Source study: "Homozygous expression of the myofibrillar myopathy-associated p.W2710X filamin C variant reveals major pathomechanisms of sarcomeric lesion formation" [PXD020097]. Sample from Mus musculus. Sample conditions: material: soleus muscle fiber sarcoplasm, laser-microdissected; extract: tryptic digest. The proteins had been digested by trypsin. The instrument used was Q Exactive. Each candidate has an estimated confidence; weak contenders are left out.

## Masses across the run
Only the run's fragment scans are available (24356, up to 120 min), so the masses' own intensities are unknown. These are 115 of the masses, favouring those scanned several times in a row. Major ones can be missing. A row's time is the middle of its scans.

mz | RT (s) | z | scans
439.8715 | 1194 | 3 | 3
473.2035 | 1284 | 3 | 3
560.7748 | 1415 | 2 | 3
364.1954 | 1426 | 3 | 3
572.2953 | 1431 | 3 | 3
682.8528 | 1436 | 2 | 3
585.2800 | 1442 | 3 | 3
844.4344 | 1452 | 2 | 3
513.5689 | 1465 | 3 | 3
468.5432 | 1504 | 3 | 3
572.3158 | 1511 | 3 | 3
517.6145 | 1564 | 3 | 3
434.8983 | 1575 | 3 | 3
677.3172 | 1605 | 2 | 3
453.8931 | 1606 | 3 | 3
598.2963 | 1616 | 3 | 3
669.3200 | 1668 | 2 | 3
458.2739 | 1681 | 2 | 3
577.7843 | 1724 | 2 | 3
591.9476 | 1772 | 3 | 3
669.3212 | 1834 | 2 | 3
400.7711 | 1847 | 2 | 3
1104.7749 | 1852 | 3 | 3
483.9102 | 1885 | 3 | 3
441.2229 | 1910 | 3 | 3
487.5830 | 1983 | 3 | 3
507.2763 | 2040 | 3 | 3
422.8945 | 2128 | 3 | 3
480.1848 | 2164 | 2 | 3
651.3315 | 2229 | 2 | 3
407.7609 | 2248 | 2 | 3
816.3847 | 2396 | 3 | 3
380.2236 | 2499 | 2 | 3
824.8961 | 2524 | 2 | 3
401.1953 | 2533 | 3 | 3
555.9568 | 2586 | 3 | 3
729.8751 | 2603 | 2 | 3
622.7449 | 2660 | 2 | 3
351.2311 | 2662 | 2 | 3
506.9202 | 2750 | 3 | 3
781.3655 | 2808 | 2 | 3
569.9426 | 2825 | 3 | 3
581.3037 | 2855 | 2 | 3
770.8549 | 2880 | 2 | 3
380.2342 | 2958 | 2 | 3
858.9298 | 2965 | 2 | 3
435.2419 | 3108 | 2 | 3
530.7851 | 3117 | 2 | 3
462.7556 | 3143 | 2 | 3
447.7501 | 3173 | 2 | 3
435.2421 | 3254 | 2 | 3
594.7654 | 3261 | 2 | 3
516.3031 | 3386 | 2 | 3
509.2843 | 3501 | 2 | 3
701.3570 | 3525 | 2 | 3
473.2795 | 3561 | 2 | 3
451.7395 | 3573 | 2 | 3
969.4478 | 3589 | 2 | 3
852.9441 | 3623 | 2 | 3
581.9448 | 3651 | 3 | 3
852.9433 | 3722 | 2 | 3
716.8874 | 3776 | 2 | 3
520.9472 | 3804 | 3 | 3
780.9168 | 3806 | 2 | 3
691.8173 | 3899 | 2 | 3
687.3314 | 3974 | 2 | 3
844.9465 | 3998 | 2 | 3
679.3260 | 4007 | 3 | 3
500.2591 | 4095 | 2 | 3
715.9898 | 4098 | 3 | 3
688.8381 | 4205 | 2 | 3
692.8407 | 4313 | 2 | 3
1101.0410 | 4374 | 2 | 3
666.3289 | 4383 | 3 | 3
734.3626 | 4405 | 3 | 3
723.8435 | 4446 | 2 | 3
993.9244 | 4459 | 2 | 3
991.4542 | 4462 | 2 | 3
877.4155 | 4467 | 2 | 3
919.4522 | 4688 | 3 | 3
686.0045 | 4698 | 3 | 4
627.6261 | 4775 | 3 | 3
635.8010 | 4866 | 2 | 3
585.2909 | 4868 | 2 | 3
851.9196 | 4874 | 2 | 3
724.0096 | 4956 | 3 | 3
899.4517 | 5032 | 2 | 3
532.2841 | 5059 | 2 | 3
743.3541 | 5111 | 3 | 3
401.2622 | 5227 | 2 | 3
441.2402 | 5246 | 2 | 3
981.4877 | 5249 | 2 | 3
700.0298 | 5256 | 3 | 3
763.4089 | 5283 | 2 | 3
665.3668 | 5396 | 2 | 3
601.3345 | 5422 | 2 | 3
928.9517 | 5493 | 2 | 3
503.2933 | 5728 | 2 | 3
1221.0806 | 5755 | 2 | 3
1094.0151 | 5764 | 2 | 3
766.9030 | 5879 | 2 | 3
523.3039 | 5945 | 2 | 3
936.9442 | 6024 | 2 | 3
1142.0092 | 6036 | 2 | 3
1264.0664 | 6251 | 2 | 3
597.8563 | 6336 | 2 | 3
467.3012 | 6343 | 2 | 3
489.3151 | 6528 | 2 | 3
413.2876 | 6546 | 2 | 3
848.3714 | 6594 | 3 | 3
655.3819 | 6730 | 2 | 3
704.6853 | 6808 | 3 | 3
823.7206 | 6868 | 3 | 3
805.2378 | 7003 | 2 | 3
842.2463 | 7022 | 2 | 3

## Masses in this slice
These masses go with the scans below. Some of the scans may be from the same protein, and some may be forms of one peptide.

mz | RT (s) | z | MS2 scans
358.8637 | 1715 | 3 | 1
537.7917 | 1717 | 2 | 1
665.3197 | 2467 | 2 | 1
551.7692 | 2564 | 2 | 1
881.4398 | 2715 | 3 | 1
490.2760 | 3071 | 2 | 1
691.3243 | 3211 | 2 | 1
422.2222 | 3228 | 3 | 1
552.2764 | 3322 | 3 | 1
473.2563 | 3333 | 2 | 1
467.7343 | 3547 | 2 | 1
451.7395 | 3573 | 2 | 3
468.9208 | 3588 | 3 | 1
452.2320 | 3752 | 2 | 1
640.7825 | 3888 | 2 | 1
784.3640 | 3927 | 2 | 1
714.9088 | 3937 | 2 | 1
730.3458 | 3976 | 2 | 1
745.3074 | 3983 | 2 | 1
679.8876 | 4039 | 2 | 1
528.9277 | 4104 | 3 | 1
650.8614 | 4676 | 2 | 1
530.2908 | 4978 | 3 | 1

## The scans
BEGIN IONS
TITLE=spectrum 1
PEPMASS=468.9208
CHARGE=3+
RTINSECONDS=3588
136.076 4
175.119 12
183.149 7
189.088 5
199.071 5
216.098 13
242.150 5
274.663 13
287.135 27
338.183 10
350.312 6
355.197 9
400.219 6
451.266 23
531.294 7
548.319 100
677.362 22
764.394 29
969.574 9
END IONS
Identified fragments: immonium Y (136.076), y1 (175.119), b2-NH3 (199.071), b2 (216.098), internal-LQ (242.150), y4(2+) (274.663), b3 (287.135), y2 (338.183), b4 (400.219), y3 (451.266), y4-NH3 (531.294), y4 (548.319), y5 (677.362), y6 (764.394)
Potential peptides: {"TNALQISEPLYR": 0.99}
From: Nebulin (Neb, A0A571BF58)

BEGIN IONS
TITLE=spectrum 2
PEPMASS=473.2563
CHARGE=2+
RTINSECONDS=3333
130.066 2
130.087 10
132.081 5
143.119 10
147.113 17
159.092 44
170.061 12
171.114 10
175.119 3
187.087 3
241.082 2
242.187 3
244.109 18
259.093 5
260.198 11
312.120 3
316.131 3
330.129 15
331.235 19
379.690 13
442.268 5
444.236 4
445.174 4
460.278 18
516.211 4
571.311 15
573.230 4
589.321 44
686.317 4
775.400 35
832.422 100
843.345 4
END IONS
Identified fragments: y1-NH3 (130.087), a2 (143.119), y1 (147.113), immonium W (159.092), b2 (171.114), internal-EE-H2O (241.082), y2-H2O (242.187), internal-GW (244.109), internal-EE (259.093), y2 (260.198), internal-EEA-H2O (312.120), internal-WE (316.131), internal-EEA (330.129), y3 (331.235), y6-NH3(2+) (379.690), y4-H2O (442.268), internal-WEE (445.174), y4 (460.278), internal-WEEA (516.211), y5-H2O (571.311), y5 (589.321), b6 (686.317), y6 (775.400), y7 (832.422)
Potential peptides: {"LGWEEALK": 0.99}
From: Nebulin (Neb, A0A571BF58)

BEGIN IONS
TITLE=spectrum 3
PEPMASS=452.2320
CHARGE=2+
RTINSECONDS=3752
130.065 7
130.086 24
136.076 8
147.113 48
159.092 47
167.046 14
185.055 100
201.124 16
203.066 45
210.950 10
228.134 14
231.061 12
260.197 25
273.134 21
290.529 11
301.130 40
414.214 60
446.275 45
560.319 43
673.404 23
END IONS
Identified fragments: y1-NH3 (130.086), y1 (147.113), immonium W (159.092), a2 (203.066), internal-LN (228.134), b2 (231.061), y2 (260.197), internal-NW-CO (273.134), internal-NW (301.130), internal-LNW (414.214), y3 (446.275), y4 (560.319), y5 (673.404)
Potential peptides: {"DDLNWLK": 0.99}
From: Nebulin (Neb, A0A571BF58)

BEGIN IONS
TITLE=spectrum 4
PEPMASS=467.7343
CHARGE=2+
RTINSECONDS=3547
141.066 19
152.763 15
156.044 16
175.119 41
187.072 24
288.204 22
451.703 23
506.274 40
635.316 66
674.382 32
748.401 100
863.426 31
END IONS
Identified fragments: y1 (175.119), b2 (187.072), y2 (288.204), y3 (506.274), y4 (635.316), y5 (748.401), y6 (863.426)
Potential peptides: {"ADLEW[+31.9898]LR": 0.90}
From: Nebulin (Neb, A0A571BF58)

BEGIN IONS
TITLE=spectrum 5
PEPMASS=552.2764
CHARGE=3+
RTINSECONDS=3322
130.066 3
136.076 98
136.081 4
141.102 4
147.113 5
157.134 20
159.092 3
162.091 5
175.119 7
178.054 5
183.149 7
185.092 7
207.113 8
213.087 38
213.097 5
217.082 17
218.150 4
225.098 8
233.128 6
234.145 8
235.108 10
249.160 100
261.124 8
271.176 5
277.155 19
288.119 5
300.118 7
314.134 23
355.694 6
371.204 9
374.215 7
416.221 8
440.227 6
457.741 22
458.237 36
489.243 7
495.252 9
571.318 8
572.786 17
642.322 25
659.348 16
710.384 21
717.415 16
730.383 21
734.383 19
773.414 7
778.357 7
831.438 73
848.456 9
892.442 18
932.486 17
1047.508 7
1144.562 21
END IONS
Identified fragments: immonium Y (136.076), y1 (147.113), internal-SP (185.092), internal-FS-CO (207.113), internal-PD (213.087), internal-DT (217.082), internal-SH (225.098), internal-PY-CO (233.128), y2 (234.145), internal-FS (235.108), a2 (249.160), internal-PY (261.124), b2 (277.155), internal-SPD (300.118), internal-PDT (314.134), y3 (371.204), y7(2+) (416.221), y4-H2O (440.227), y8-H2O(2+) (457.741), y4 (458.237), y5 (571.318), y10(2+) (572.786), y6 (734.383), y7 (831.438), y8 (932.486), y9 (1047.508), y10 (1144.562)
Potential peptides: {"YIFSPDTPYISHSK": 0.99}
From: Nebulin (Neb, A0A571BF58)

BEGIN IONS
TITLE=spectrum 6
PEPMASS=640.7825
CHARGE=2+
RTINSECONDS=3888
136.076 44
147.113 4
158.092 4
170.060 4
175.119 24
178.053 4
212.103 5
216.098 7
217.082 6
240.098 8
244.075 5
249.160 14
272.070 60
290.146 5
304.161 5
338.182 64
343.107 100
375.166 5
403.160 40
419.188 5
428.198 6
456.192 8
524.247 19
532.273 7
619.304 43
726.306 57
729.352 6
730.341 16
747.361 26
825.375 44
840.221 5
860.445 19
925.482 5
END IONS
Identified fragments: immonium Y (136.076), y1-NH3 (158.092), y1 (175.119), a2 (244.075), b2 (272.070), y2 (338.182), b3 (343.107), a4 (428.198), b4 (456.192), y4 (524.247), y6 (726.306), y7 (825.375)
Potential peptides: {"C[+57.0215]Q[-17.0265]ALVSDADYR": 0.75, "something else": 0.25}
From: Nebulin (Neb, A0A571BF58), if the peptide is right

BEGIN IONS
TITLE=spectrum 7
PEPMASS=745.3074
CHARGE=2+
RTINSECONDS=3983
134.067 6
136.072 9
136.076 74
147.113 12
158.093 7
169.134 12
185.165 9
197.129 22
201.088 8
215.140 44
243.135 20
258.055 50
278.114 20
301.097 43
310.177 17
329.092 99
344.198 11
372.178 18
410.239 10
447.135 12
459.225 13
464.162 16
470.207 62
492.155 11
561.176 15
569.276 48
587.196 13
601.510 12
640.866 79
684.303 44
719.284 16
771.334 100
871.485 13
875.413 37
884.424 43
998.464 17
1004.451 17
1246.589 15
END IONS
Identified fragments: immonium Y (136.076), y1 (147.113), b2 (258.055), internal-YN (278.114), a3 (301.097), y2 (310.177), b3 (329.092), a4 (464.162), y3 (470.207), b4 (492.155), y4 (569.276), y5 (684.303), b6 (719.284), y6 (771.334), y7 (884.424), y8 (998.464)
Potential peptides: {"C[+57.0215]N[-17.0265]AYNISDVC[+57.0215]YK": 0.75, "something else": 0.25}
From: Nebulin (Neb, A0A571BF58), if the peptide is right

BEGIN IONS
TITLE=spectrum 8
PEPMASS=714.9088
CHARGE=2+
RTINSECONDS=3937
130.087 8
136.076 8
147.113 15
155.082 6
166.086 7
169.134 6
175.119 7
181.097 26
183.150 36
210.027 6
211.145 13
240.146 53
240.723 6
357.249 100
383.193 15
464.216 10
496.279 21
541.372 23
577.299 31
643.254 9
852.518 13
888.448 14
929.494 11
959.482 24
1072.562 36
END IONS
Identified fragments: y1-NH3 (130.087), immonium Y (136.076), y1 (147.113), internal-LP-CO (183.150), internal-LP (211.145), y3 (357.249), internal-PVDA (383.193), b4 (464.216), internal-PVDAI (496.279), y5 (541.372), b5 (577.299), y8 (852.518), b8 (888.448), b9 (959.482), b10 (1072.562)
Potential peptides: {"KGYDLPVDAIPIK": 0.99}
From: Nebulin (Neb, A0A571BF58)

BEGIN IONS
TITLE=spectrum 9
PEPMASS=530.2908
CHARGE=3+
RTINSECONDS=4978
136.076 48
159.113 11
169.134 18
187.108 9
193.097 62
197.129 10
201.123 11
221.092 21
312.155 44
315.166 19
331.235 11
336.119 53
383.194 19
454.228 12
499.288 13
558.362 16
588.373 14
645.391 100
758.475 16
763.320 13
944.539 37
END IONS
Identified fragments: immonium Y (136.076), internal-SV-CO (159.113), internal-PV-CO (169.134), internal-SV (187.108), a2 (193.097), internal-PV (197.129), y2-NH3 (201.123), b2 (221.092), internal-PVD (312.155), internal-SVQ (315.166), y3 (331.235), b3 (336.119), internal-PVDA (383.194), y5 (558.362), y6 (645.391), y7 (758.475), y9 (944.539)
Potential peptides: {"GYDLPVDAISVQLAK": 0.99}
From: Nebulin (Neb, A0A571BF58)

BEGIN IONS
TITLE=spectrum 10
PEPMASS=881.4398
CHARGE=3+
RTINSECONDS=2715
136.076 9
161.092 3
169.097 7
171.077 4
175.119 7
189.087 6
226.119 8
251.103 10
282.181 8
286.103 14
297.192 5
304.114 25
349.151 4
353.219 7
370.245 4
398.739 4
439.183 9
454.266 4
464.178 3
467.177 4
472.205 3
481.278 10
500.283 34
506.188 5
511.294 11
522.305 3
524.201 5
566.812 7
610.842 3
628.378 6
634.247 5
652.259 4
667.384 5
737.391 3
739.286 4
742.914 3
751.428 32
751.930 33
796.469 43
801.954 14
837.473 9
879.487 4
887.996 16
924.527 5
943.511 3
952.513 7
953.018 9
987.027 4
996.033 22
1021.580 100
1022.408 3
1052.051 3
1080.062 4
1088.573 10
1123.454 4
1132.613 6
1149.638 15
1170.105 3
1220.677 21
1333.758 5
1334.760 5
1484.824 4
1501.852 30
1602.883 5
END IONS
Identified fragments: immonium Y (136.076), a2 (161.092), internal-PA (169.097), b2-H2O (171.077), y1 (175.119), b2 (189.087), internal-QP (226.119), internal-PAL (282.181), b3-H2O (286.103), internal-PAK (297.192), b3 (304.114), internal-YGQ (349.151), internal-PALA (353.219), y7(2+) (398.739), a4 (439.183), internal-KPVE (454.266), internal-DYGQ (464.178), b4 (467.177), internal-PALAQ (481.278), y4 (500.283), b5-H2O (506.188), y9(2+) (511.294), internal-PQPAK (522.305), b5 (524.201), y10-NH3(2+) (566.812), y11(2+) (610.842), y5 (628.378), b6-H2O (634.247), b6 (652.259), y12(2+) (667.384), b7 (739.286), y14-NH3(2+) (742.914), y14(2+) (751.428), y14(2+) M+1 (751.930), y7 (796.469), y15(2+) (801.954), y16(2+) (837.473), y17-NH3(2+) (879.487), y17(2+) (887.996), y8 (924.527), y18-H2O(2+) (943.511), y18(2+) (952.513), y18(2+) M+1 (953.018), y19-H2O(2+) (987.027), y19(2+) (996.033), y9 (1021.580), b10-H2O (1022.408), y21-NH3(2+) (1080.062), y21(2+) (1088.573), b11-H2O (1123.454), y10-NH3 (1132.613), y10 (1149.638), y22(2+) (1170.105), y11 (1220.677), y12 (1333.758), y12 M+1 (1334.760), y14-NH3 (1484.824), y14 (1501.852)
Potential peptides: {"TSDYGQSETATPALAQPQPAKPVER": 0.99}
From: Nebulin (Neb, A0A571BF58)

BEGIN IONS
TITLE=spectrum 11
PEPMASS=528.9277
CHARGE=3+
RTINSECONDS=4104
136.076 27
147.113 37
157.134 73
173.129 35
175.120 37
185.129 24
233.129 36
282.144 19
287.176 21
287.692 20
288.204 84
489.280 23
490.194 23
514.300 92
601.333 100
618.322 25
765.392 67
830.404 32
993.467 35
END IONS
Identified fragments: immonium Y (136.076), a2 (157.134), y1 (175.120), b2 (185.129), y2 (288.204), internal-PYND (490.194), y4 (514.300), y5 (601.333), y7 (830.404), y8 (993.467)
Potential peptides: {"ALFYPYNDSPELR": 0.99}
From: Nebulin (Neb, A0A571BF58)

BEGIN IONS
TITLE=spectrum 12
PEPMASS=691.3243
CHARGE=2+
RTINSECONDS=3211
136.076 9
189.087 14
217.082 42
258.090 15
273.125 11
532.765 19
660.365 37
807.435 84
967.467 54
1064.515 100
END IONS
Identified fragments: a2 (189.087), b2 (217.082), internal-PC[+57.0215] (258.090), y9(2+) (532.765), y6 (660.365), y7 (807.435), y8 (967.467), y9 (1064.515)
Potential peptides: {"SETPC[+57.0215]FEIATAR": 0.90}
From: Nebulin (Neb, A0A571BF58)

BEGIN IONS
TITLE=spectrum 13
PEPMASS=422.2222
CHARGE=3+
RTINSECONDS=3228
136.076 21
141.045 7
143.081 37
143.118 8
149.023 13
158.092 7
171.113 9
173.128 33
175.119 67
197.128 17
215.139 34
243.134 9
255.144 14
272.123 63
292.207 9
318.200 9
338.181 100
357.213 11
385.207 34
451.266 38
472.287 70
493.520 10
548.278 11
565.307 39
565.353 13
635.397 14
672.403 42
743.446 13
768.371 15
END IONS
Identified fragments: immonium Y (136.076), b2 (143.081), y1-NH3 (158.092), y1 (175.119), internal-EI-CO (215.139), internal-EI (243.134), b3 (272.123), y2 (338.181), a4 (357.213), b4 (385.207), y3 (451.266), y4-NH3 (548.278), y4 (565.307)
Potential peptides: {"AAEILSDNIYR": 0.99}
From: Nebulin (Neb, A0A571BF58)

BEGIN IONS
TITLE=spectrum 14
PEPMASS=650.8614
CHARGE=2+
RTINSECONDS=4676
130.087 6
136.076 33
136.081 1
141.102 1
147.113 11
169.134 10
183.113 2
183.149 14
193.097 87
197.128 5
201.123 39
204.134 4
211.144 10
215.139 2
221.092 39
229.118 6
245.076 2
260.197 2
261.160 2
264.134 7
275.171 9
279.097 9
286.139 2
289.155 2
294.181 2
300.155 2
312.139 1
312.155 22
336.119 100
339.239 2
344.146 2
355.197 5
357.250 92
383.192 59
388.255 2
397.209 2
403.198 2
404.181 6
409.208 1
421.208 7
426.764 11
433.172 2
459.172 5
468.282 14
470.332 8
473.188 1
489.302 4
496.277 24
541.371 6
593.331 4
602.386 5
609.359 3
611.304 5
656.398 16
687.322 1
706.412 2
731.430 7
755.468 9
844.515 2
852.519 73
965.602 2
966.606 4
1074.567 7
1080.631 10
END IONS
Against scan 8, the neutral mass is about 128.09 Da lighter. Recurring here: that scan's y1, y3, y5 and y8. Shifted by that mass: that scan's b4 to 336.119 (b3 here).
Identified fragments: y1-NH3 (130.087), immonium Y (136.076), y1 (147.113), internal-PV-CO (169.134), internal-LP-CO (183.149), a2 (193.097), internal-PV (197.128), internal-DL-CO (201.123), internal-LP (211.144), b2 (221.092), internal-DL (229.118), y2 (260.197), internal-YD (279.097), internal-VDA (286.139), internal-DAI (300.155), internal-PVD (312.155), b3 (336.119), y3-H2O (339.239), y3 (357.250), internal-PVDA (383.192), internal-DAIP (397.209), y8(2+) (426.764), y4 (470.332), internal-PVDAI (496.277), y5 (541.371), internal-PVDAIP (593.331), y6 (656.398), y7 (755.468), y8 (852.519), y9 (965.602), y10 (1080.631)
Potential peptides: {"GYDLPVDAIPIK": 0.99}
From: Nebulin (Neb, A0A571BF58)

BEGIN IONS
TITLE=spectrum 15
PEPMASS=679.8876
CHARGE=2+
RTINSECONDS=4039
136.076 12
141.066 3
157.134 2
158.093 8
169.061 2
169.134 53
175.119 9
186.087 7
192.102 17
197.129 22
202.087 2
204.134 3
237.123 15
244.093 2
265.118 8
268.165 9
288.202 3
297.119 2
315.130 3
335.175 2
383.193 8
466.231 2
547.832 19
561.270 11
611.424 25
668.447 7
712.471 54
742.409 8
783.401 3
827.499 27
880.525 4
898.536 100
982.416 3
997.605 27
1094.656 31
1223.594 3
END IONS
Identified fragments: immonium Y (136.076), y1-NH3 (158.093), internal-PV-CO (169.134), y1 (175.119), internal-PV (197.129), a2 (237.123), b2 (265.118), internal-PVA (268.165), y2 (288.202), internal-PVAD (383.193), y10(2+) (547.832), y5 (611.424), y6 (712.471), y7 (827.499), y8-H2O (880.525), y8 (898.536), y9 (997.605), y10 (1094.656)
Potential peptides: {"YTPVADTPILIR": 0.99}
From: Nebulin (Neb, A0A571BF58)
Probably co-isolated: NAENAIEALKEYEPEMGK [z=3] - b2 (186.087), y2 (204.134), b3 (315.130), y3 (335.175), y5 (561.270), y8 (982.416), y10 (1223.594)

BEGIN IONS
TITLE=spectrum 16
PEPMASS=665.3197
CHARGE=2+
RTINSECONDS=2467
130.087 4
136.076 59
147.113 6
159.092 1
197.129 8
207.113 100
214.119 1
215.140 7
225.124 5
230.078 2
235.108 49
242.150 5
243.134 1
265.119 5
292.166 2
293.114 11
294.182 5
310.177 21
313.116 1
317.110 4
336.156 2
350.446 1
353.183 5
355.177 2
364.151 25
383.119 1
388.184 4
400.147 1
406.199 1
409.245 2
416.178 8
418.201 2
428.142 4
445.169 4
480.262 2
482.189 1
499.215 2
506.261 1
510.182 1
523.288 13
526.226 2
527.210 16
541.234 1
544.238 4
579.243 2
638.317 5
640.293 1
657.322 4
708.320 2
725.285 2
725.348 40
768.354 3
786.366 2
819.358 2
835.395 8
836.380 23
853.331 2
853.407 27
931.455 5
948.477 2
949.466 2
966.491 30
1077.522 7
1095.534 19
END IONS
Identified fragments: y1-NH3 (130.087), immonium Y (136.076), y1 (147.113), a2 (207.113), internal-NV (214.119), internal-EL-CO (215.140), internal-EL-H2O (225.124), internal-DN (230.078), b2 (235.108), internal-LQ (242.150), internal-EL (243.134), internal-YE-CO (265.119), y2-H2O (292.166), internal-YE (293.114), y2 (310.177), internal-SDN (317.110), a3 (336.156), b3 (364.151), internal-YEL (406.199), y3 (409.245), internal-SDNV (416.178), y7-H2O(2+) (418.201), internal-QSDN (445.169), y4-NH3 (506.261), y4 (523.288), y5 (638.317), y6-NH3 (708.320), y6 (725.348), y7-H2O (835.395), y7-NH3 (836.380), y7 (853.407), y8-H2O (948.477), y8-NH3 (949.466), y8 (966.491), y9-H2O (1077.522), y9 (1095.534)
Potential peptides: {"AYELQSDNVYK": 0.99}
From: Nebulin (Neb, A0A571BF58)

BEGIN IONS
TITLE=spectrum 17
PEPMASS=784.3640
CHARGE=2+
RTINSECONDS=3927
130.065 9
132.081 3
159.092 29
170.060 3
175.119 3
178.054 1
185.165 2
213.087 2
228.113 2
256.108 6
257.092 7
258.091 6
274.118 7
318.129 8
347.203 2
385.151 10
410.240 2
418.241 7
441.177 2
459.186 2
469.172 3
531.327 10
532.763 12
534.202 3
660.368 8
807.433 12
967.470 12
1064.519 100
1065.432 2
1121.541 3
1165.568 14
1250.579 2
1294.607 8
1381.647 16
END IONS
Relative to scan 12, the neutral mass is about 186.08 Da heavier. Recurring here: scan 12's y6, y7, y8, y9 and y9(2+).
Identified fragments: immonium W (159.092), y1 (175.119), b2-H2O (256.108), internal-PC[+57.0215] (258.091), b2 (274.118), internal-SET (318.129), y3 (347.203), b3-H2O (385.151), y4 (418.241), y5 (531.327), y9(2+) (532.763), internal-PC[+57.0215]FE (534.202), y6 (660.368), y7 (807.433), y8 (967.470), y9 (1064.519), y10 (1165.568), y11 (1294.607), y12 (1381.647)
Potential peptides: {"WSETPC[+57.0215]FEIATAR": 0.99}
From: Nebulin (Neb, A0A571BF58)

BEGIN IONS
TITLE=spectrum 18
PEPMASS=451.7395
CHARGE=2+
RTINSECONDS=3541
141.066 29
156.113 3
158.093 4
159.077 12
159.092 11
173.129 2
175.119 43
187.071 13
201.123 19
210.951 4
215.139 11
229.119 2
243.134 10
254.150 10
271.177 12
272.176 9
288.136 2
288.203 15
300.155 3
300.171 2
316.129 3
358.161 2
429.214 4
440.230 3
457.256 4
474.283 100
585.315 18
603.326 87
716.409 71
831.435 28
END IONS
Relative to scan 4, this peptide measures about 31.99 Da lighter. Recurring here: scan 4's b2, y1 and y2. Shifted by that mass: scan 4's y3 to 474.283, y4 to 603.326, y5 to 716.409, y6 to 831.435.
Identified fragments: y1-NH3 (158.093), a2 (159.077), immonium W (159.092), y1 (175.119), b2 (187.071), internal-DL-CO (201.123), internal-LE-CO (215.139), internal-DL (229.119), internal-LE (243.134), y2-NH3 (271.177), internal-WL-CO (272.176), internal-EW-CO (288.136), y2 (288.203), b3 (300.155), internal-WL (300.171), internal-EW (316.129), internal-DLE (358.161), internal-LEW (429.214), y3-NH3 (457.256), y3 (474.283), y4-H2O (585.315), y4 (603.326), y5 (716.409), y6 (831.435)
Potential peptides: {"ADLEWLR": 0.99}
From: Nebulin (Neb, A0A571BF58)

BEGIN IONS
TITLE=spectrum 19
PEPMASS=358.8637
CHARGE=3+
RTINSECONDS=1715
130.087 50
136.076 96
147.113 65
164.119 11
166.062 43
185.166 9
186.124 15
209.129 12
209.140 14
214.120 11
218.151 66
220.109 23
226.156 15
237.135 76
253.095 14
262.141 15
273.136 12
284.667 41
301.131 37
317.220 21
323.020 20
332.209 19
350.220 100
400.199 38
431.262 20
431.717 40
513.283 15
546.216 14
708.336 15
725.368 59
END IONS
Identified fragments: y1-NH3 (130.087), immonium Y (136.076), y1 (147.113), a2 (185.166), internal-NV-CO (186.124), internal-VH-CO (209.140), internal-NV (214.120), y2 (218.151), internal-VH (237.135), internal-HY-CO (273.136), internal-HY (301.131), y3 (317.220), b3-H2O (332.209), b3 (350.220), internal-VHY (400.199), y4 (431.262), y7(2+) (431.717), b4 (513.283), internal-HYMN (546.216), y6-NH3 (708.336), y6 (725.368)
Potential peptides: {"LVHYMNVAK": 0.99}
From: Nebulin (Neb, A0A571BF58)

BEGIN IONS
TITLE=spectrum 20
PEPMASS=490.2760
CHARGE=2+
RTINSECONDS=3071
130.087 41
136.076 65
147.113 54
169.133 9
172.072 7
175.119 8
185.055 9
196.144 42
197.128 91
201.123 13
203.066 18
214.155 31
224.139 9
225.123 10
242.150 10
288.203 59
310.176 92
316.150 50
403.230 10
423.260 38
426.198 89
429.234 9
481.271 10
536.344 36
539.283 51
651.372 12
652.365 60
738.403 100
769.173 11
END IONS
Identified fragments: y1-NH3 (130.087), immonium Y (136.076), y1 (147.113), internal-SD-H2O (185.055), internal-IS (201.123), internal-SD (203.066), a2 (214.155), b2-H2O (224.139), b2-NH3 (225.123), b2 (242.150), y2 (310.176), internal-ISD (316.150), y3 (423.260), b4-H2O (426.198), internal-ISDI (429.234), precursor-H2O(2+) (481.271), y4 (536.344), b5-H2O (539.283), y5 (651.372), b6-H2O (652.365), y6 (738.403)
Potential peptides: {"QISDILYK": 0.99}
From: Nebulin (Neb, A0A571BF58)

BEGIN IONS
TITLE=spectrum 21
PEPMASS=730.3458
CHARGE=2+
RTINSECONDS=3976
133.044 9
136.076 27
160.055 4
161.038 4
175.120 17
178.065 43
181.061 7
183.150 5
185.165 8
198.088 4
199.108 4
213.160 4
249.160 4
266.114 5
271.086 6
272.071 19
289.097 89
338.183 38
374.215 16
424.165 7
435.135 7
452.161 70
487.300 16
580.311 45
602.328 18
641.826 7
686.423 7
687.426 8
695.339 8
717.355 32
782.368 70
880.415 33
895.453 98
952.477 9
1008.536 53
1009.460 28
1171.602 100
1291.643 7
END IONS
Identified fragments: a1 (133.044), immonium Y (136.076), y1 (175.120), b2-H2O (271.086), b2-NH3 (272.071), b2 (289.097), y2 (338.183), a3 (424.165), b3-NH3 (435.135), b3 (452.161), y4 (580.311), y10-NH3(2+) (641.826), y5 (695.339), y6 (782.368), y7 (895.453), y8 (1008.536), y9 (1171.602)
Potential peptides: {"C[+57.0215]QYILSDLEYR": 0.99}
From: Nebulin (Neb, A0A571BF58)

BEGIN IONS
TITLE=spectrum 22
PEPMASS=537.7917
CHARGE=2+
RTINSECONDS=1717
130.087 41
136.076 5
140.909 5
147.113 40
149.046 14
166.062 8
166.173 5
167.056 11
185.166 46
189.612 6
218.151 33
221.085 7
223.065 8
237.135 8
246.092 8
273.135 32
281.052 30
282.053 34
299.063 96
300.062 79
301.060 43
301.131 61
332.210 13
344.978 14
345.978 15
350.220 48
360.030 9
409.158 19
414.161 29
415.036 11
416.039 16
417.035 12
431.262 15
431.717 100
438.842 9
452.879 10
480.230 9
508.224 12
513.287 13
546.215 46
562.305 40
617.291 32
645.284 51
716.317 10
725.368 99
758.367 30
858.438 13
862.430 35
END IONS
Same neutral mass as scan 19, in a different charge state and at about the same time. Shared peaks include scan 19's b3, b4, y1, y2, y4, y6 and y7(2+).
Identified fragments: y1-NH3 (130.087), immonium Y (136.076), y1 (147.113), a2 (185.166), y2 (218.151), internal-VH (237.135), internal-MN (246.092), internal-HY-CO (273.135), internal-HY (301.131), b3-H2O (332.210), b3 (350.220), internal-YMN (409.158), y4 (431.262), y7(2+) (431.717), internal-YMNV (508.224), b4 (513.287), internal-HYMN (546.215), y5 (562.305), y6 (725.368), b6 (758.367), y7 (862.430)
Potential peptides: {"LVHYMNVAK": 0.99}
From: Nebulin (Neb, A0A571BF58)

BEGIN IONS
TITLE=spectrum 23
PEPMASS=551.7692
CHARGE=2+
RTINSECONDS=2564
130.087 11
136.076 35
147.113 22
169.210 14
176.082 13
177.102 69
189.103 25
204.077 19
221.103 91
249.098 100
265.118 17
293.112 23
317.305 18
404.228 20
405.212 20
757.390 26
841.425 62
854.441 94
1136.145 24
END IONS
Identified fragments: y1-NH3 (130.087), y1 (147.113), a2 (221.103), b2 (249.098), y3-H2O (404.228), y3-NH3 (405.212), y6 (757.390), y7 (854.441)
Potential peptides: {"[-17.0265]-QHPSTFQFK": 0.90}
From: Nebulin (Neb, A0A571BF58)

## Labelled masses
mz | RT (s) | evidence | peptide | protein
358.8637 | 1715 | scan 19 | LVHYMNVAK | Neb
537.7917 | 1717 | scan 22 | LVHYMNVAK | Neb
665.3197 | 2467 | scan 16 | AYELQSDNVYK | Neb
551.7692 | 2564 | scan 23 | [-17.0265]-QHPSTFQFK | Neb
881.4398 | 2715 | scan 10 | TSDYGQSETATPALAQPQPAKPVER | Neb
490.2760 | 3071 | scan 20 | QISDILYK | Neb
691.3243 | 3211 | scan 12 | SETPC[+57.0215]FEIATAR | Neb
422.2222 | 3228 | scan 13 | AAEILSDNIYR | Neb
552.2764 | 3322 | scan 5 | YIFSPDTPYISHSK | Neb
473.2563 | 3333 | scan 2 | LGWEEALK | Neb
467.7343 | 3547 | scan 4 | ADLEW[+31.9898]LR | Neb
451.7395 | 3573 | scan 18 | ADLEWLR | Neb
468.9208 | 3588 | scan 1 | TNALQISEPLYR | Neb
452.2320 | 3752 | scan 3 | DDLNWLK | Neb
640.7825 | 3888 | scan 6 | C[+57.0215]Q[-17.0265]ALVSDADYR (uncertain) | Neb, if the peptide is right
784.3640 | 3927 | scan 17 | WSETPC[+57.0215]FEIATAR | Neb
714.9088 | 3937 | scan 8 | KGYDLPVDAIPIK | Neb
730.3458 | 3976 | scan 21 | C[+57.0215]QYILSDLEYR | Neb
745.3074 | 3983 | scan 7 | C[+57.0215]N[-17.0265]AYNISDVC[+57.0215]YK (uncertain) | Neb, if the peptide is right
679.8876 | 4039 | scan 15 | YTPVADTPILIR | Neb
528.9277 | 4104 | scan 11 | ALFYPYNDSPELR | Neb
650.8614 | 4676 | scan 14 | GYDLPVDAIPIK | Neb
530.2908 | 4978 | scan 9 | GYDLPVDAISVQLAK | Neb

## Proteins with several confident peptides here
- Scans 1, 2, 3, 4, 5, 8, 9, 10, 11, 12, 13, 14, 15, 16, 17, 18, 19, 20, 21, 22 and 23: 19 peptides of Nebulin (Neb, A0A571BF58). These scans cover residues 39-63, 211-223, 284-296, 1106-1114, 2201-2209, 2269-2276, 2278-2292, 2520-2532, 3162-3172, 3867-3873, 4342-4352, 4409-4420, 5159-5172, 5283-5293, 5325-5331, 5966-5977 and 6229-6236 of its 7523 residues. Scans 6 and 7 may belong here too.